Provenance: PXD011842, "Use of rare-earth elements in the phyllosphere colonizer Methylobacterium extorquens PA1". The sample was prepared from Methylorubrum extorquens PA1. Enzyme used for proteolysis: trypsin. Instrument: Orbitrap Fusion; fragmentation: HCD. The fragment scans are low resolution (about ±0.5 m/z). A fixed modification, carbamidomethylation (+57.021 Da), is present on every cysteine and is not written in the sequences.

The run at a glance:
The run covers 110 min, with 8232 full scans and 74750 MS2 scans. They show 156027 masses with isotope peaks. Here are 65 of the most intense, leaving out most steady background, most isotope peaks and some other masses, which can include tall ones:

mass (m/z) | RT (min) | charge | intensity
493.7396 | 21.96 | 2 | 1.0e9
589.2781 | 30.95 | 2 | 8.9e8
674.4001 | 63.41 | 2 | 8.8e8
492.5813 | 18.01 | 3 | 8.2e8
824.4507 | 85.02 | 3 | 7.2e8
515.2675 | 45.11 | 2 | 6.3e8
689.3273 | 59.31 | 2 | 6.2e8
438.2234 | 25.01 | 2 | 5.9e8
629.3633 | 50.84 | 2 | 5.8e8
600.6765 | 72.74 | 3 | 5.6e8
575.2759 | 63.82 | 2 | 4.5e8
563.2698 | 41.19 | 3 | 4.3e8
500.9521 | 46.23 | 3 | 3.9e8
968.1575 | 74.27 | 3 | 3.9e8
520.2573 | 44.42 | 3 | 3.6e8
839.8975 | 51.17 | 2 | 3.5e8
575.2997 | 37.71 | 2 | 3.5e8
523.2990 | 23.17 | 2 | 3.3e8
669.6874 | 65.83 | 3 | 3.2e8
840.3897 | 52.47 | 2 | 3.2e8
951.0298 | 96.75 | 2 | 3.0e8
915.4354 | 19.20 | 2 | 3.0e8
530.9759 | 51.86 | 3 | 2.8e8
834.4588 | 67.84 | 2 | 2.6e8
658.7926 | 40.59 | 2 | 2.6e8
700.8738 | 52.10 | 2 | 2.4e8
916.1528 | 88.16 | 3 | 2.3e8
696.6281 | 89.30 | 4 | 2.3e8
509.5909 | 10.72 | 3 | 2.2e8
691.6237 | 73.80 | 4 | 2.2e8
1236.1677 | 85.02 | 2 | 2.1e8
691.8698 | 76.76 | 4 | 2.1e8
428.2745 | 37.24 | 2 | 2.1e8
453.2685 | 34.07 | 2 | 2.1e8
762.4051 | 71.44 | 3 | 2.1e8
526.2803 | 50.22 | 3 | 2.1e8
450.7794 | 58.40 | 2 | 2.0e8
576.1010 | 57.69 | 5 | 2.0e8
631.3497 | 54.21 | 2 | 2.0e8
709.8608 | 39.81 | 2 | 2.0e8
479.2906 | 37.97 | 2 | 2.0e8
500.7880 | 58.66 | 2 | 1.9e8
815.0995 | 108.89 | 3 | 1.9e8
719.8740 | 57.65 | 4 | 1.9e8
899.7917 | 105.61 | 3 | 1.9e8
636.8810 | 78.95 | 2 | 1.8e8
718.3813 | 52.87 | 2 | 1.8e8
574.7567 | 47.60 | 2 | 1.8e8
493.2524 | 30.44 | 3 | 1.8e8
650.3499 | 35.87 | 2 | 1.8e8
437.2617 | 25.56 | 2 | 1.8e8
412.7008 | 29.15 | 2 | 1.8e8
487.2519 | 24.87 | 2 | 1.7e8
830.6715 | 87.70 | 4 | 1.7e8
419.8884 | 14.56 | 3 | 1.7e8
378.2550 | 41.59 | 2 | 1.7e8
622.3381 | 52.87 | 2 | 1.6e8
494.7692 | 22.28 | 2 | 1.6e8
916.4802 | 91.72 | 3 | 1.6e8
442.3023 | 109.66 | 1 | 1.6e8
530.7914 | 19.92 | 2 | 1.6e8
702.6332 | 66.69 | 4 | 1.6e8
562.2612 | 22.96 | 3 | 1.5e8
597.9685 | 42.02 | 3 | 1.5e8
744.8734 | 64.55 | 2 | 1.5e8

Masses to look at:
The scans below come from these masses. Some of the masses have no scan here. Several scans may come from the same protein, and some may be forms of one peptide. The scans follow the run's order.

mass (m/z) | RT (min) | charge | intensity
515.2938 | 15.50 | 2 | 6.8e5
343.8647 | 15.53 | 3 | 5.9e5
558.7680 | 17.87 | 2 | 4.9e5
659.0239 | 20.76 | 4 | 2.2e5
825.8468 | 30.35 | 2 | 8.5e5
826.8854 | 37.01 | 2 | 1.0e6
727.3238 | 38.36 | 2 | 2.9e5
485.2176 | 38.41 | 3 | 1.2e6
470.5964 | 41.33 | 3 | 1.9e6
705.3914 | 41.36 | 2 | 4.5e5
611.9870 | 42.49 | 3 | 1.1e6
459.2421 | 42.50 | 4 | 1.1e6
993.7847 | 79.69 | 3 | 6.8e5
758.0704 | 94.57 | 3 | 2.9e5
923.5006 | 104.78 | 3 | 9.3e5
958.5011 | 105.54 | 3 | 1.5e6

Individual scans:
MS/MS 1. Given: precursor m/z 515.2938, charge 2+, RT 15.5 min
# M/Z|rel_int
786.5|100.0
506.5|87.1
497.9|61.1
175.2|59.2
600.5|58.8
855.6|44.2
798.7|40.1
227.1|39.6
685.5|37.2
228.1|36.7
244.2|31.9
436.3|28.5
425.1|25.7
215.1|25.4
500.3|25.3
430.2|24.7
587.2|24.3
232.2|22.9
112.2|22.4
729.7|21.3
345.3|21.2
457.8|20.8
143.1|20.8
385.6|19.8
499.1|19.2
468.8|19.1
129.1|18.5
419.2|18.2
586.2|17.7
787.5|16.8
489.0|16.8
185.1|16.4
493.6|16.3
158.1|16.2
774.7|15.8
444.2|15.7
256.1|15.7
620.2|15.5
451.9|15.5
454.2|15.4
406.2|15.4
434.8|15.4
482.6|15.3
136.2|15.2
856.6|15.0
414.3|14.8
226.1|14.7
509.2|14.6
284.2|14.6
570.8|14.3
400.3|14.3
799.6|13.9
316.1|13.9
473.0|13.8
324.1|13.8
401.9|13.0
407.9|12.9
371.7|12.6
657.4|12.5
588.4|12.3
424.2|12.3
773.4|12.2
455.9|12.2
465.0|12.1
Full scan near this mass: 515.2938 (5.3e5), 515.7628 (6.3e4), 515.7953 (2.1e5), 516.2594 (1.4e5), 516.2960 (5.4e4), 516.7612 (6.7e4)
Annotated peaks:
786.5,y8
506.5,prec-H2O^2
175.2,y1
600.5,y6
855.6,b9
227.1,b2-NH3
685.5,b7
244.2,b2
430.2,b4
232.2,y2
345.3,y3
787.5,y8+i
158.1,y1-NH3
856.6,b9+i
226.1,b2-H2O
284.2,b3-NH3
Best candidate: SRGEGVVIGR
Estimated probability: 99%
From: Gamma carbonic anhydrase family protein (KEC54_08705, A0A2N9AUV5, Methylorubrum extorquens)

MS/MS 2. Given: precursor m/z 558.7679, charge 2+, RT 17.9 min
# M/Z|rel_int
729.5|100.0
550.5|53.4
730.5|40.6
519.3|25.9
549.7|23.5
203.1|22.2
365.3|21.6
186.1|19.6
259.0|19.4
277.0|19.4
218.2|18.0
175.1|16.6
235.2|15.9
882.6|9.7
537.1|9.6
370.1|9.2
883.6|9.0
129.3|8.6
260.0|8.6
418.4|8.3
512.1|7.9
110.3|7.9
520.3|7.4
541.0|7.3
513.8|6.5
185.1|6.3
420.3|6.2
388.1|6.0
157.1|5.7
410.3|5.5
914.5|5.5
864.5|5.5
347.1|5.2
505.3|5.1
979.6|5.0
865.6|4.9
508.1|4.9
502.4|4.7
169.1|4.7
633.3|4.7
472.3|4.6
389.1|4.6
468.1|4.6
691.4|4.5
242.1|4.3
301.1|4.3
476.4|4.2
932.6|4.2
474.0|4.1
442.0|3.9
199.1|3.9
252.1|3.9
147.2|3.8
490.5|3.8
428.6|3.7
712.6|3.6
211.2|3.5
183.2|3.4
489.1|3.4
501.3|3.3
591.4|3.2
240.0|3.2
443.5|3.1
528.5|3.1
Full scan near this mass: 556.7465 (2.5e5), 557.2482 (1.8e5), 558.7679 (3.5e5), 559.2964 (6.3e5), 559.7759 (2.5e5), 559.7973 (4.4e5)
Annotated peaks:
729.5,y7
730.5,y7+i
519.3,y5
549.7,prec-H2O^2
203.1,b2
365.3,y7^2
175.1,y1 or a2
370.1,b4-H2O
418.4,y4
520.3,y5+i
185.1,b2-H2O
388.1,b4
157.1,y1-H2O
347.1,y3
468.1,b5-NH3
242.1,b3-H2O
501.3,y5-H2O
Best candidate: SDGQPITAGDR
Estimated probability: 99%
From: Gamma carbonic anhydrase family protein (KEC54_08705, A0A2N9AUV5, Methylorubrum extorquens)

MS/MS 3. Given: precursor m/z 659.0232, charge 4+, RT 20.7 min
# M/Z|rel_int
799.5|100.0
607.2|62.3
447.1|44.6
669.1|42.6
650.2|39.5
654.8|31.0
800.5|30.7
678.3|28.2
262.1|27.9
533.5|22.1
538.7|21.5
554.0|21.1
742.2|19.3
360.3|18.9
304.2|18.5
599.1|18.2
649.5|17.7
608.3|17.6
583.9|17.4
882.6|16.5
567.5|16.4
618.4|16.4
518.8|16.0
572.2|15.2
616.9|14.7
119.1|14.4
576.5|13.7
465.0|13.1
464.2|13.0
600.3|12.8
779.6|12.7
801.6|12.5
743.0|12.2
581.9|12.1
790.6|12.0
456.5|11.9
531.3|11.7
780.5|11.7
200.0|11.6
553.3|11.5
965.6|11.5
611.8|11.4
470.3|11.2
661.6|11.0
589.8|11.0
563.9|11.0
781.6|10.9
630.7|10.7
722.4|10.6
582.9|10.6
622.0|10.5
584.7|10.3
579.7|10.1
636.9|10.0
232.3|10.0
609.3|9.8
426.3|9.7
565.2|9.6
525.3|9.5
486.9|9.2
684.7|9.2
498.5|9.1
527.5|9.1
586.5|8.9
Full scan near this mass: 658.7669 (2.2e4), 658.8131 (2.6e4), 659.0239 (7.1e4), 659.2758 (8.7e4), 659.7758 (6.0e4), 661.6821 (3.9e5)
Annotated peaks:
799.5,b14^2
607.2,y6
447.1,y5
654.8,prec-H2O^4
678.3,y7
262.1,b2
360.3,y4
304.2,y6^2
608.3,y6+i
518.8,y10^2
470.3,y9^2
232.3,y2
684.7,b12^2
Best candidate: TCPNCHGRGEVVDDPCTACSGAGR
Estimated probability: 99%
From: Chaperone protein DnaJ (dnaJ, A9W6R8, Methylorubrum extorquens)

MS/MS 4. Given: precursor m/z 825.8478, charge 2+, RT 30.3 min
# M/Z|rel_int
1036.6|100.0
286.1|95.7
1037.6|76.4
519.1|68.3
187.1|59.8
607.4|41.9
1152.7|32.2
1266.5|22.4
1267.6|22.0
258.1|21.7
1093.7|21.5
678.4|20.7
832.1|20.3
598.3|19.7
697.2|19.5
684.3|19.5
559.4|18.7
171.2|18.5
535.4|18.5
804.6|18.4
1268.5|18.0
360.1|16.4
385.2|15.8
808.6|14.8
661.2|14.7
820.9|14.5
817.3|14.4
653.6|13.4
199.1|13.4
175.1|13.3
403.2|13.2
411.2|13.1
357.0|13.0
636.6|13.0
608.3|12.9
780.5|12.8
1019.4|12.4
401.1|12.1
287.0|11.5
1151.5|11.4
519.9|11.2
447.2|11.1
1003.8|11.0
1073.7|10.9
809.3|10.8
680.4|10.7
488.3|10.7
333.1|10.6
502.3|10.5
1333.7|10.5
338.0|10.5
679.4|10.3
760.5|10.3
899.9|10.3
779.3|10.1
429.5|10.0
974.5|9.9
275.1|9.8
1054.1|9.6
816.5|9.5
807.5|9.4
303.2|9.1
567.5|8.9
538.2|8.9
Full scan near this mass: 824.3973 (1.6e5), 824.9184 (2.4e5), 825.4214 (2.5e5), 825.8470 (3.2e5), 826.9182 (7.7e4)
Against scan 3, the neutral mass is about 982.38 Da lighter. Recurring here: that scan's y4, y5, y6, y7 and y10^2.
Annotated peaks:
1036.6,y10
286.1,b3
1037.6,y10+i
519.1,y10^2
187.1,b2
607.4,y6
1266.5,y12
1267.6,y12+i
258.1,a3
678.4,y7
360.1,y4
385.2,b4
175.1,y1
608.3,y6+i
1019.4,y10-NH3
1151.5,y11
447.2,y5
679.4,y7+i
779.3,y8
303.2,y3
Best candidate: GEVVDDPCTACSGAGR
Estimated probability: 99%
From: Chaperone protein DnaJ (dnaJ, A9W6R8, Methylorubrum extorquens)

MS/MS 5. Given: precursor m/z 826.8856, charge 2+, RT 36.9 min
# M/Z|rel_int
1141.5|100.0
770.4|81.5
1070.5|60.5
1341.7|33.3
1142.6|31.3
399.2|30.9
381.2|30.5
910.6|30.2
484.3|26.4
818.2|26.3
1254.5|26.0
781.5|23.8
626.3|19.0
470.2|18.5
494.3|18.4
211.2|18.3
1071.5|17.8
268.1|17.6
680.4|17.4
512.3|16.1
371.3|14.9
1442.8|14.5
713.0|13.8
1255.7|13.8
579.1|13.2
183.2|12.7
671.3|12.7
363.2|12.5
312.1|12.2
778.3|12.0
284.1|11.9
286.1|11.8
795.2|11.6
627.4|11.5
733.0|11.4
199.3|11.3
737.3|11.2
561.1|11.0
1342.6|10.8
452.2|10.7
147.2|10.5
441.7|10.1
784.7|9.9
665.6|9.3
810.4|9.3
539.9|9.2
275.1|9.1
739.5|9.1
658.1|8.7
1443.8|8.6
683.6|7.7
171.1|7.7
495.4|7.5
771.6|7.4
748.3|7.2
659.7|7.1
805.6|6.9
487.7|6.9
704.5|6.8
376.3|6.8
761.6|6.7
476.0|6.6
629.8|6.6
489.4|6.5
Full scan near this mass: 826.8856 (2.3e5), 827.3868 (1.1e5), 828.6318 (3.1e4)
Annotated peaks:
1141.5,y11
770.4,y15^2
1070.5,y10
1341.7,y13
1142.6,y11+i
399.2,b4
381.2,b4-H2O
910.6,y9
484.3,a5
818.2,prec-H2O^2
1254.5,y12
781.5,y8
494.3,b5-H2O
211.2,b2
1071.5,y10+i
680.4,y7
512.3,b5
371.3,a4
1442.8,y14
1255.7,y12+i
183.2,a2
671.3,y13^2
312.1,b3
284.1,a3
1342.6,y13+i
147.2,y1
275.1,y3
1443.8,y14+i
495.4,b5-H2O+i
376.3,y4
761.6,y15-H2O^2
Best candidate: IPTSIACETCSGTGAK
Estimated probability: 99%
From: Chaperone protein DnaJ (dnaJ, A9W6R8, Methylorubrum extorquens)

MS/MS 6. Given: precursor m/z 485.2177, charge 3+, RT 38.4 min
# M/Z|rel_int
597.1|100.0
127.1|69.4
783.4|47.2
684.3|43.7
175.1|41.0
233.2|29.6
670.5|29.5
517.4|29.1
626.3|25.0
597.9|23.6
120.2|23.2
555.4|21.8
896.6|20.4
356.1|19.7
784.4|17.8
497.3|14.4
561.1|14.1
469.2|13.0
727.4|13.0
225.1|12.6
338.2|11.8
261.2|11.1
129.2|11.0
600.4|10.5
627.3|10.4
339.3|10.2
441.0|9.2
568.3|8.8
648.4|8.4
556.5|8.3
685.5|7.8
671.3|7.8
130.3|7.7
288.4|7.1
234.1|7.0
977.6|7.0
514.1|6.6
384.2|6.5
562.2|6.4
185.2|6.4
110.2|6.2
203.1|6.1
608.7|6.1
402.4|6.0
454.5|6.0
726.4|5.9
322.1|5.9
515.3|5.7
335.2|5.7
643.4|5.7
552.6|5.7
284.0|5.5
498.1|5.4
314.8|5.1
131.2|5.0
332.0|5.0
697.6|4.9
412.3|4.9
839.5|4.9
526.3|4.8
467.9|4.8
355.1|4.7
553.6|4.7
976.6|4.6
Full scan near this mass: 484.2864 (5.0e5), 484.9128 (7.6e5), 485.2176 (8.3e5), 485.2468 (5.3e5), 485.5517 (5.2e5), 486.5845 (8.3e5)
Annotated peaks:
783.4,y6
684.3,y5
175.1,y1
517.4,y8^2
626.3,y10^2
555.4,y4
896.6,y7
784.4,y6+i
561.1,y9^2
556.5,y4+i
671.3,b6
185.2,b2-H2O
110.2,H immonium
203.1,b2
335.2,y2
Best candidate: AMMSHIVEGYCR
Estimated probability: 99%
From: Gamma carbonic anhydrase family protein (KEC54_08705, A0A2N9AUV5, Methylorubrum extorquens)

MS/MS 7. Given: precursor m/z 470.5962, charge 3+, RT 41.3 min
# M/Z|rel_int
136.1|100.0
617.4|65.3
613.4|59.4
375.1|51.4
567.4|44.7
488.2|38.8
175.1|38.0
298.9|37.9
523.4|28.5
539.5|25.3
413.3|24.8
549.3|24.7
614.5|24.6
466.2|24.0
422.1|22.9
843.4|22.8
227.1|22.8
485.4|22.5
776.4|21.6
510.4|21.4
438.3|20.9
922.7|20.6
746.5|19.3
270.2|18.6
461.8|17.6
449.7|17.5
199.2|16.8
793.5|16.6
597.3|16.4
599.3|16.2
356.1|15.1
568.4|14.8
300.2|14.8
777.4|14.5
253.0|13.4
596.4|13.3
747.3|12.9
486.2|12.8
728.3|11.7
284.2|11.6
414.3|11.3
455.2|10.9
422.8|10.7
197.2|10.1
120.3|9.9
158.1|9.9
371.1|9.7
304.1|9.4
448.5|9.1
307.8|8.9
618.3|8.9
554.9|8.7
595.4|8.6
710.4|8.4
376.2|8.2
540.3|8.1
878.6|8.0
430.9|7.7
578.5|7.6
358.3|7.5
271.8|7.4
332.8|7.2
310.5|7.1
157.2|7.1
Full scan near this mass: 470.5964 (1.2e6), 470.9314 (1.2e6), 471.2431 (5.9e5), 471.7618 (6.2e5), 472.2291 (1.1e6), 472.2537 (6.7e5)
Annotated peaks:
617.4,y5
375.1,y3
567.4,b5
488.2,y4
175.1,y1
549.3,b5-H2O
466.2,b4
422.1,y7^2
843.4,y7
922.7,b8
746.5,y6
270.2,b2
461.8,b8^2
793.5,b7
599.3,y5-H2O
568.4,b5+i
284.2,b5^2
158.1,y1-NH3
304.1,y2
376.2,y3+i
358.3,y3-NH3
332.8,b6^2
157.2,y1-H2O
Best candidate: LRPVTPEELAER
Estimated probability: 99%
From: Gamma carbonic anhydrase family protein (KEC54_08705, A0A2N9AUV5, Methylorubrum extorquens)

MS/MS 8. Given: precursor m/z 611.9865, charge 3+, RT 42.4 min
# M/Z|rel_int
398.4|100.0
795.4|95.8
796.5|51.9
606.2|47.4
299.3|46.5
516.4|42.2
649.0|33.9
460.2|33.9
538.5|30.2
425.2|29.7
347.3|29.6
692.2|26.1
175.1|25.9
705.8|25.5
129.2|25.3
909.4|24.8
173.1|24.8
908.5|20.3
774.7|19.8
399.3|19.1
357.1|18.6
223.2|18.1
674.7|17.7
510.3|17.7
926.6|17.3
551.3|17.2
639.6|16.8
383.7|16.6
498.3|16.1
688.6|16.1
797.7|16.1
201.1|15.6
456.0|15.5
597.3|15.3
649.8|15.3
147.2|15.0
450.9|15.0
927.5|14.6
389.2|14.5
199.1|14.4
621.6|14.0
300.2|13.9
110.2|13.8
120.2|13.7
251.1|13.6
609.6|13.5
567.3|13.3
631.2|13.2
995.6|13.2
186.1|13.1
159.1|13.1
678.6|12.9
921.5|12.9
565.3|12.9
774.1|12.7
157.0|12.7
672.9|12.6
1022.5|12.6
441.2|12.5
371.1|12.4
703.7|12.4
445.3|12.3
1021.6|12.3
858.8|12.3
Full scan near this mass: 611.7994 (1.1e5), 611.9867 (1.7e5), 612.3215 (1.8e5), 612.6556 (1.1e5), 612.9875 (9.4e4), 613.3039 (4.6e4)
Annotated peaks:
398.4,y7^2
795.4,y7
796.5,y7+i
606.2,prec-H2O^3
299.3,y5^2
516.4,y14^3
649.0,y12^2
460.2,y4
538.5,b5
425.2,b4
347.3,y3
175.1,y1
908.5,y8
926.6,b9
498.3,y9^2
597.3,y5
110.2,H immonium
995.6,y9
774.1,y14^2
Best candidate: STVHIATESLPTHIGDR
Estimated probability: 99%
From: Gamma carbonic anhydrase family protein (KEC54_08705, A0A2N9AUV5, Methylorubrum extorquens)

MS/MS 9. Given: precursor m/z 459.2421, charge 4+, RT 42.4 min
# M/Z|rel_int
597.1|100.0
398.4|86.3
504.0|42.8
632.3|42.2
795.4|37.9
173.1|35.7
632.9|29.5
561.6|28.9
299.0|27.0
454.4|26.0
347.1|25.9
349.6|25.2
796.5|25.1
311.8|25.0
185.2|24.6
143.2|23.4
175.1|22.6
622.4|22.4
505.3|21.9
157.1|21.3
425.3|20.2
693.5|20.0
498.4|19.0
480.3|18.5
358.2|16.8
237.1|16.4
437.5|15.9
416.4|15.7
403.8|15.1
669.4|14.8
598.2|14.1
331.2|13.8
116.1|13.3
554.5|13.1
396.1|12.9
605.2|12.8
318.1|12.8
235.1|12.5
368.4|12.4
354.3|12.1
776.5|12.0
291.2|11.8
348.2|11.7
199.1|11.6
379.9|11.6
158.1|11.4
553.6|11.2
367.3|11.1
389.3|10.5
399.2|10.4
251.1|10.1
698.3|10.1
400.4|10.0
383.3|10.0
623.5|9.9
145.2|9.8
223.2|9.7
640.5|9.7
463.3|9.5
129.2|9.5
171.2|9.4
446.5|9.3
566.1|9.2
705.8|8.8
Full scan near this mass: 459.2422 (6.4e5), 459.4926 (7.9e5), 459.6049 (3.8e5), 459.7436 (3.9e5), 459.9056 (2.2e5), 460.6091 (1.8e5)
The same neutral mass as scan 8, in a different charge state and at about the same time. Shared peaks include that scan's b4, y1, y3, y7, y7^2 and y9^2.
Annotated peaks:
398.4,y7^2
795.4,y7
347.1,y3
796.5,y7+i
175.1,y1
157.1,y1-H2O
425.3,b4
498.4,y9^2
698.3,y6
Best candidate: STVHIATESLPTHIGDR
Estimated probability: 99%
From: Gamma carbonic anhydrase family protein (KEC54_08705, A0A2N9AUV5, Methylorubrum extorquens)

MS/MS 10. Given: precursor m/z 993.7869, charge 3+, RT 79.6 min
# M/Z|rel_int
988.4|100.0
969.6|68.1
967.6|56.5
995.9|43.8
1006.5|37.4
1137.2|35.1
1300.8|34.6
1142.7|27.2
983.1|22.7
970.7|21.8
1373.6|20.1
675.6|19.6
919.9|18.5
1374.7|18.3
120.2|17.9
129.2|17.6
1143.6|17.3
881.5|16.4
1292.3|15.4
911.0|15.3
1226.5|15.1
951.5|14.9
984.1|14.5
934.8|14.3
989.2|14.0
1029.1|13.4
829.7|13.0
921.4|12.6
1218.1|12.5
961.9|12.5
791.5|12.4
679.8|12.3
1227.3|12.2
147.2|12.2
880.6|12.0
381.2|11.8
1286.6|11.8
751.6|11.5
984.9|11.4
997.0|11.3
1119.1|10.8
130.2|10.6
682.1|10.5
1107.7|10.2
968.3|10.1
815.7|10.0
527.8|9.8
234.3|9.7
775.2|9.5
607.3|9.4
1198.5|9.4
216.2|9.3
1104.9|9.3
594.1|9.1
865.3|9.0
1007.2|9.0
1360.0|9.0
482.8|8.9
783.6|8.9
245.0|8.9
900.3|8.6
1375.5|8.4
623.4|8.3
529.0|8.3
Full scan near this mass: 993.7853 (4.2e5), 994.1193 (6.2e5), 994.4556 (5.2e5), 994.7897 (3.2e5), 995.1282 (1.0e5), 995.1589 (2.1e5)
Annotated peaks:
969.6,y9
1142.7,b9
970.7,y9+i
1373.6,b24^2
675.6,y12^2
120.2,F immonium
1143.6,b9+i
1292.3,y23^2
1226.5,b22^2 or y22-H2O^2
147.2,y1
880.6,b15^2 or b7
381.2,y3
1119.1,b19^2
815.7,b14^2
234.3,y2
1198.5,b21^2
216.2,y2-H2O
623.4,b5
Best candidate: [Gln->pyro-Glu]-QRELLQEFDQSASDENHPESAGFFSK
Estimated probability: 99%
From: Chaperone protein DnaJ (dnaJ, A9W6R8, Methylorubrum extorquens)

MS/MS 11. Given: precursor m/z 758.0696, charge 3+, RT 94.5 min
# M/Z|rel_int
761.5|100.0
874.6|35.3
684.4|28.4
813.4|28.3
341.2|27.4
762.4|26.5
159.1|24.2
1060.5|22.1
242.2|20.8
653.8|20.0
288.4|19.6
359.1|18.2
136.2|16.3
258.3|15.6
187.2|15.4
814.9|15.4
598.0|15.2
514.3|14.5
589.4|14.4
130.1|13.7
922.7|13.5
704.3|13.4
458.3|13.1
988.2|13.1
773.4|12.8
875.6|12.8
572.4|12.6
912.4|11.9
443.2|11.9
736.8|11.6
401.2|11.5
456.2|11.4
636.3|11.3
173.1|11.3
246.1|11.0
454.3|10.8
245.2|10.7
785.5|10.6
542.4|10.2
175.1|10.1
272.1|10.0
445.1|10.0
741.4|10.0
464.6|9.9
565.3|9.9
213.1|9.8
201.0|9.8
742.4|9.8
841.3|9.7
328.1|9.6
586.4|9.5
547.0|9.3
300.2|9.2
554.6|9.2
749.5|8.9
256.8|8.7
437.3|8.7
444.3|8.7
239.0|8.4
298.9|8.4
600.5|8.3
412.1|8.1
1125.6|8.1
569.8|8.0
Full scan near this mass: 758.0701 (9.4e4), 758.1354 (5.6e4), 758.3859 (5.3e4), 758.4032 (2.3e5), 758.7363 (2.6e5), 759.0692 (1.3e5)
Annotated peaks:
761.5,y7
874.6,y8
341.2,b4-H2O
762.4,y7+i
1060.5,y9
242.2,b3-H2O
288.4,y2
359.1,b4
598.0,b14-H2O^2
589.4,y5
704.3,y6
875.6,y8+i
572.4,y5-NH3 or a7
454.3,b5-H2O
175.1,y1
600.5,b7
Best candidate: ASTVIGAATLGAQAWLGDDSVIR
Estimated probability: 90%
From: Gamma carbonic anhydrase family protein (KEC54_08705, A0A2N9AUV5, Methylorubrum extorquens)

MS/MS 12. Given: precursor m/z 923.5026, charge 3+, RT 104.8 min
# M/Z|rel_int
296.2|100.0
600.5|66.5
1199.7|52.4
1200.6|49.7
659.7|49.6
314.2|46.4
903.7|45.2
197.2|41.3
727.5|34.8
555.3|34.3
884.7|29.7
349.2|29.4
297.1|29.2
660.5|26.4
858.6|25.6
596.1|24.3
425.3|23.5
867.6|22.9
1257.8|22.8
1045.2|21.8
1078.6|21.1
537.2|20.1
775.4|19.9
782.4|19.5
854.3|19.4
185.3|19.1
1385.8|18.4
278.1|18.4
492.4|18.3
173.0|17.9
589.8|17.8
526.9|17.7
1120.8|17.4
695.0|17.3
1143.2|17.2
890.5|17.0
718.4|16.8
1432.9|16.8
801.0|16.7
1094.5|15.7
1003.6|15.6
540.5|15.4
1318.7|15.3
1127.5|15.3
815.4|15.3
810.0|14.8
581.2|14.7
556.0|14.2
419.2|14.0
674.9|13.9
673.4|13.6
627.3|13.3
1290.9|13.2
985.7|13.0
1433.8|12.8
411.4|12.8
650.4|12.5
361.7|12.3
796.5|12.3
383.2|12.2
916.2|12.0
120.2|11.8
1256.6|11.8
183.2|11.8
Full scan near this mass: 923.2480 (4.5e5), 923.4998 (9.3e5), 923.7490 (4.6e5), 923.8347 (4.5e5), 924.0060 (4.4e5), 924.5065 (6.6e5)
Annotated peaks:
600.5,y11^2
1199.7,y11
1200.6,y11+i
314.2,b6^2
197.2,b2
775.4,y7
890.5,y8
718.4,y6
1003.6,y9
1127.5,b12
627.3,b6
985.7,y19^2
1256.6,b13
Best candidate: VPISMVTAALSGEITVPVIDGSQTQVR
Estimated probability: 90%
From: Chaperone protein DnaJ (dnaJ, A9W6R8, Methylorubrum extorquens)

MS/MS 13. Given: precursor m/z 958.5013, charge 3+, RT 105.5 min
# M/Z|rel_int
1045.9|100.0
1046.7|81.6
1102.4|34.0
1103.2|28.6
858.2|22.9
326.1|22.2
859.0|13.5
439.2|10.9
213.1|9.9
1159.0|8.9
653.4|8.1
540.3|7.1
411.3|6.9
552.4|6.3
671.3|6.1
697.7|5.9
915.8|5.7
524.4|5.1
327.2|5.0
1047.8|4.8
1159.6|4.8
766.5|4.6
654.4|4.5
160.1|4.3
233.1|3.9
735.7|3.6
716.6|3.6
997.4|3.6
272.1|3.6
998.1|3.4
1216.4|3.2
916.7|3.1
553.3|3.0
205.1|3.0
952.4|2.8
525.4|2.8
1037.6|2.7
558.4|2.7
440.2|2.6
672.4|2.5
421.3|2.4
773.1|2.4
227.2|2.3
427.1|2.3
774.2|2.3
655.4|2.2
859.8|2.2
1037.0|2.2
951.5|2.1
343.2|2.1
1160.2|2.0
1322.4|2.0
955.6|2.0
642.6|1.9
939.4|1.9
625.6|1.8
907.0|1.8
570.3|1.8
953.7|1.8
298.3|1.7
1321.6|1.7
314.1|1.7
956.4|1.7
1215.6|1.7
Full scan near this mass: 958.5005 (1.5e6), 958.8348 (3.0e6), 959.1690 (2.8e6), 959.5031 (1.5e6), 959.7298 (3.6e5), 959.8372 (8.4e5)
Annotated peaks:
1045.9,y18^2
1102.4,y19^2
858.2,y15^2
1159.0,y20^2
653.4,b6-H2O
540.3,b5-H2O
671.3,b6
915.8,y16^2
1159.6,b10
766.5,b7-H2O
654.4,b6-H2O+i
233.1,b2
716.6,y12^2
205.1,a2
558.4,b5
672.4,b6+i
427.1,b4-H2O
Best candidate: MTPDLILPYDGILPVFASRPVWCGR
Estimated probability: 99%
From: Gamma carbonic anhydrase family protein (KEC54_08705, A0A2N9AUV5, Methylorubrum extorquens)

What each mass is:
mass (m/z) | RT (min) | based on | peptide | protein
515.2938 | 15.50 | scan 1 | SRGEGVVIGR | Gamma carbonic anhydrase family protein (A0A2N9AUV5)
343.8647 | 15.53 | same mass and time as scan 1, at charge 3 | SRGEGVVIGR | Gamma carbonic anhydrase family protein (A0A2N9AUV5)
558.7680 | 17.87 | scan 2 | SDGQPITAGDR | Gamma carbonic anhydrase family protein (A0A2N9AUV5)
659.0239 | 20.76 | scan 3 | TCPNCHGRGEVVDDPCTACSGAGR | dnaJ
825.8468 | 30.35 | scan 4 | GEVVDDPCTACSGAGR | dnaJ
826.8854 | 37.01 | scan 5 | IPTSIACETCSGTGAK | dnaJ
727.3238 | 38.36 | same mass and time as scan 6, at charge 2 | AMMSHIVEGYCR | Gamma carbonic anhydrase family protein (A0A2N9AUV5)
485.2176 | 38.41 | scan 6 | AMMSHIVEGYCR | Gamma carbonic anhydrase family protein (A0A2N9AUV5)
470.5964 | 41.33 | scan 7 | LRPVTPEELAER | Gamma carbonic anhydrase family protein (A0A2N9AUV5)
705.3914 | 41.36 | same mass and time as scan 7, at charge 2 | LRPVTPEELAER | Gamma carbonic anhydrase family protein (A0A2N9AUV5)
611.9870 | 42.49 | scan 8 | STVHIATESLPTHIGDR | Gamma carbonic anhydrase family protein (A0A2N9AUV5)
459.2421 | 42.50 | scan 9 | STVHIATESLPTHIGDR | Gamma carbonic anhydrase family protein (A0A2N9AUV5)
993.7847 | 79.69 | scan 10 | [Gln->pyro-Glu]-QRELLQEFDQSASDENHPESAGFFSK | dnaJ
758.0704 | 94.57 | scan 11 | ASTVIGAATLGAQAWLGDDSVIR | Gamma carbonic anhydrase family protein (A0A2N9AUV5)
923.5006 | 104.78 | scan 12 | VPISMVTAALSGEITVPVIDGSQTQVR | dnaJ
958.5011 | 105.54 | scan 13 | MTPDLILPYDGILPVFASRPVWCGR | Gamma carbonic anhydrase family protein (A0A2N9AUV5)

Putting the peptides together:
- Scans 1, 2, 6, 7, 8, 9, 11 and 13: 7 peptides of Gamma carbonic anhydrase family protein (KEC54_08705, A0A2N9AUV5, Methylorubrum extorquens). These scans cover residues 1-59, 66-82, 146-157, 233-242 and 316-327 of its 340 residues.
- Scans 3, 4, 5, 10 and 12: 5 peptides of Chaperone protein DnaJ (dnaJ, A9W6R8, Methylorubrum extorquens). These scans cover residues 148-163, 192-215, 277-303 and 348-373 of its 385 residues.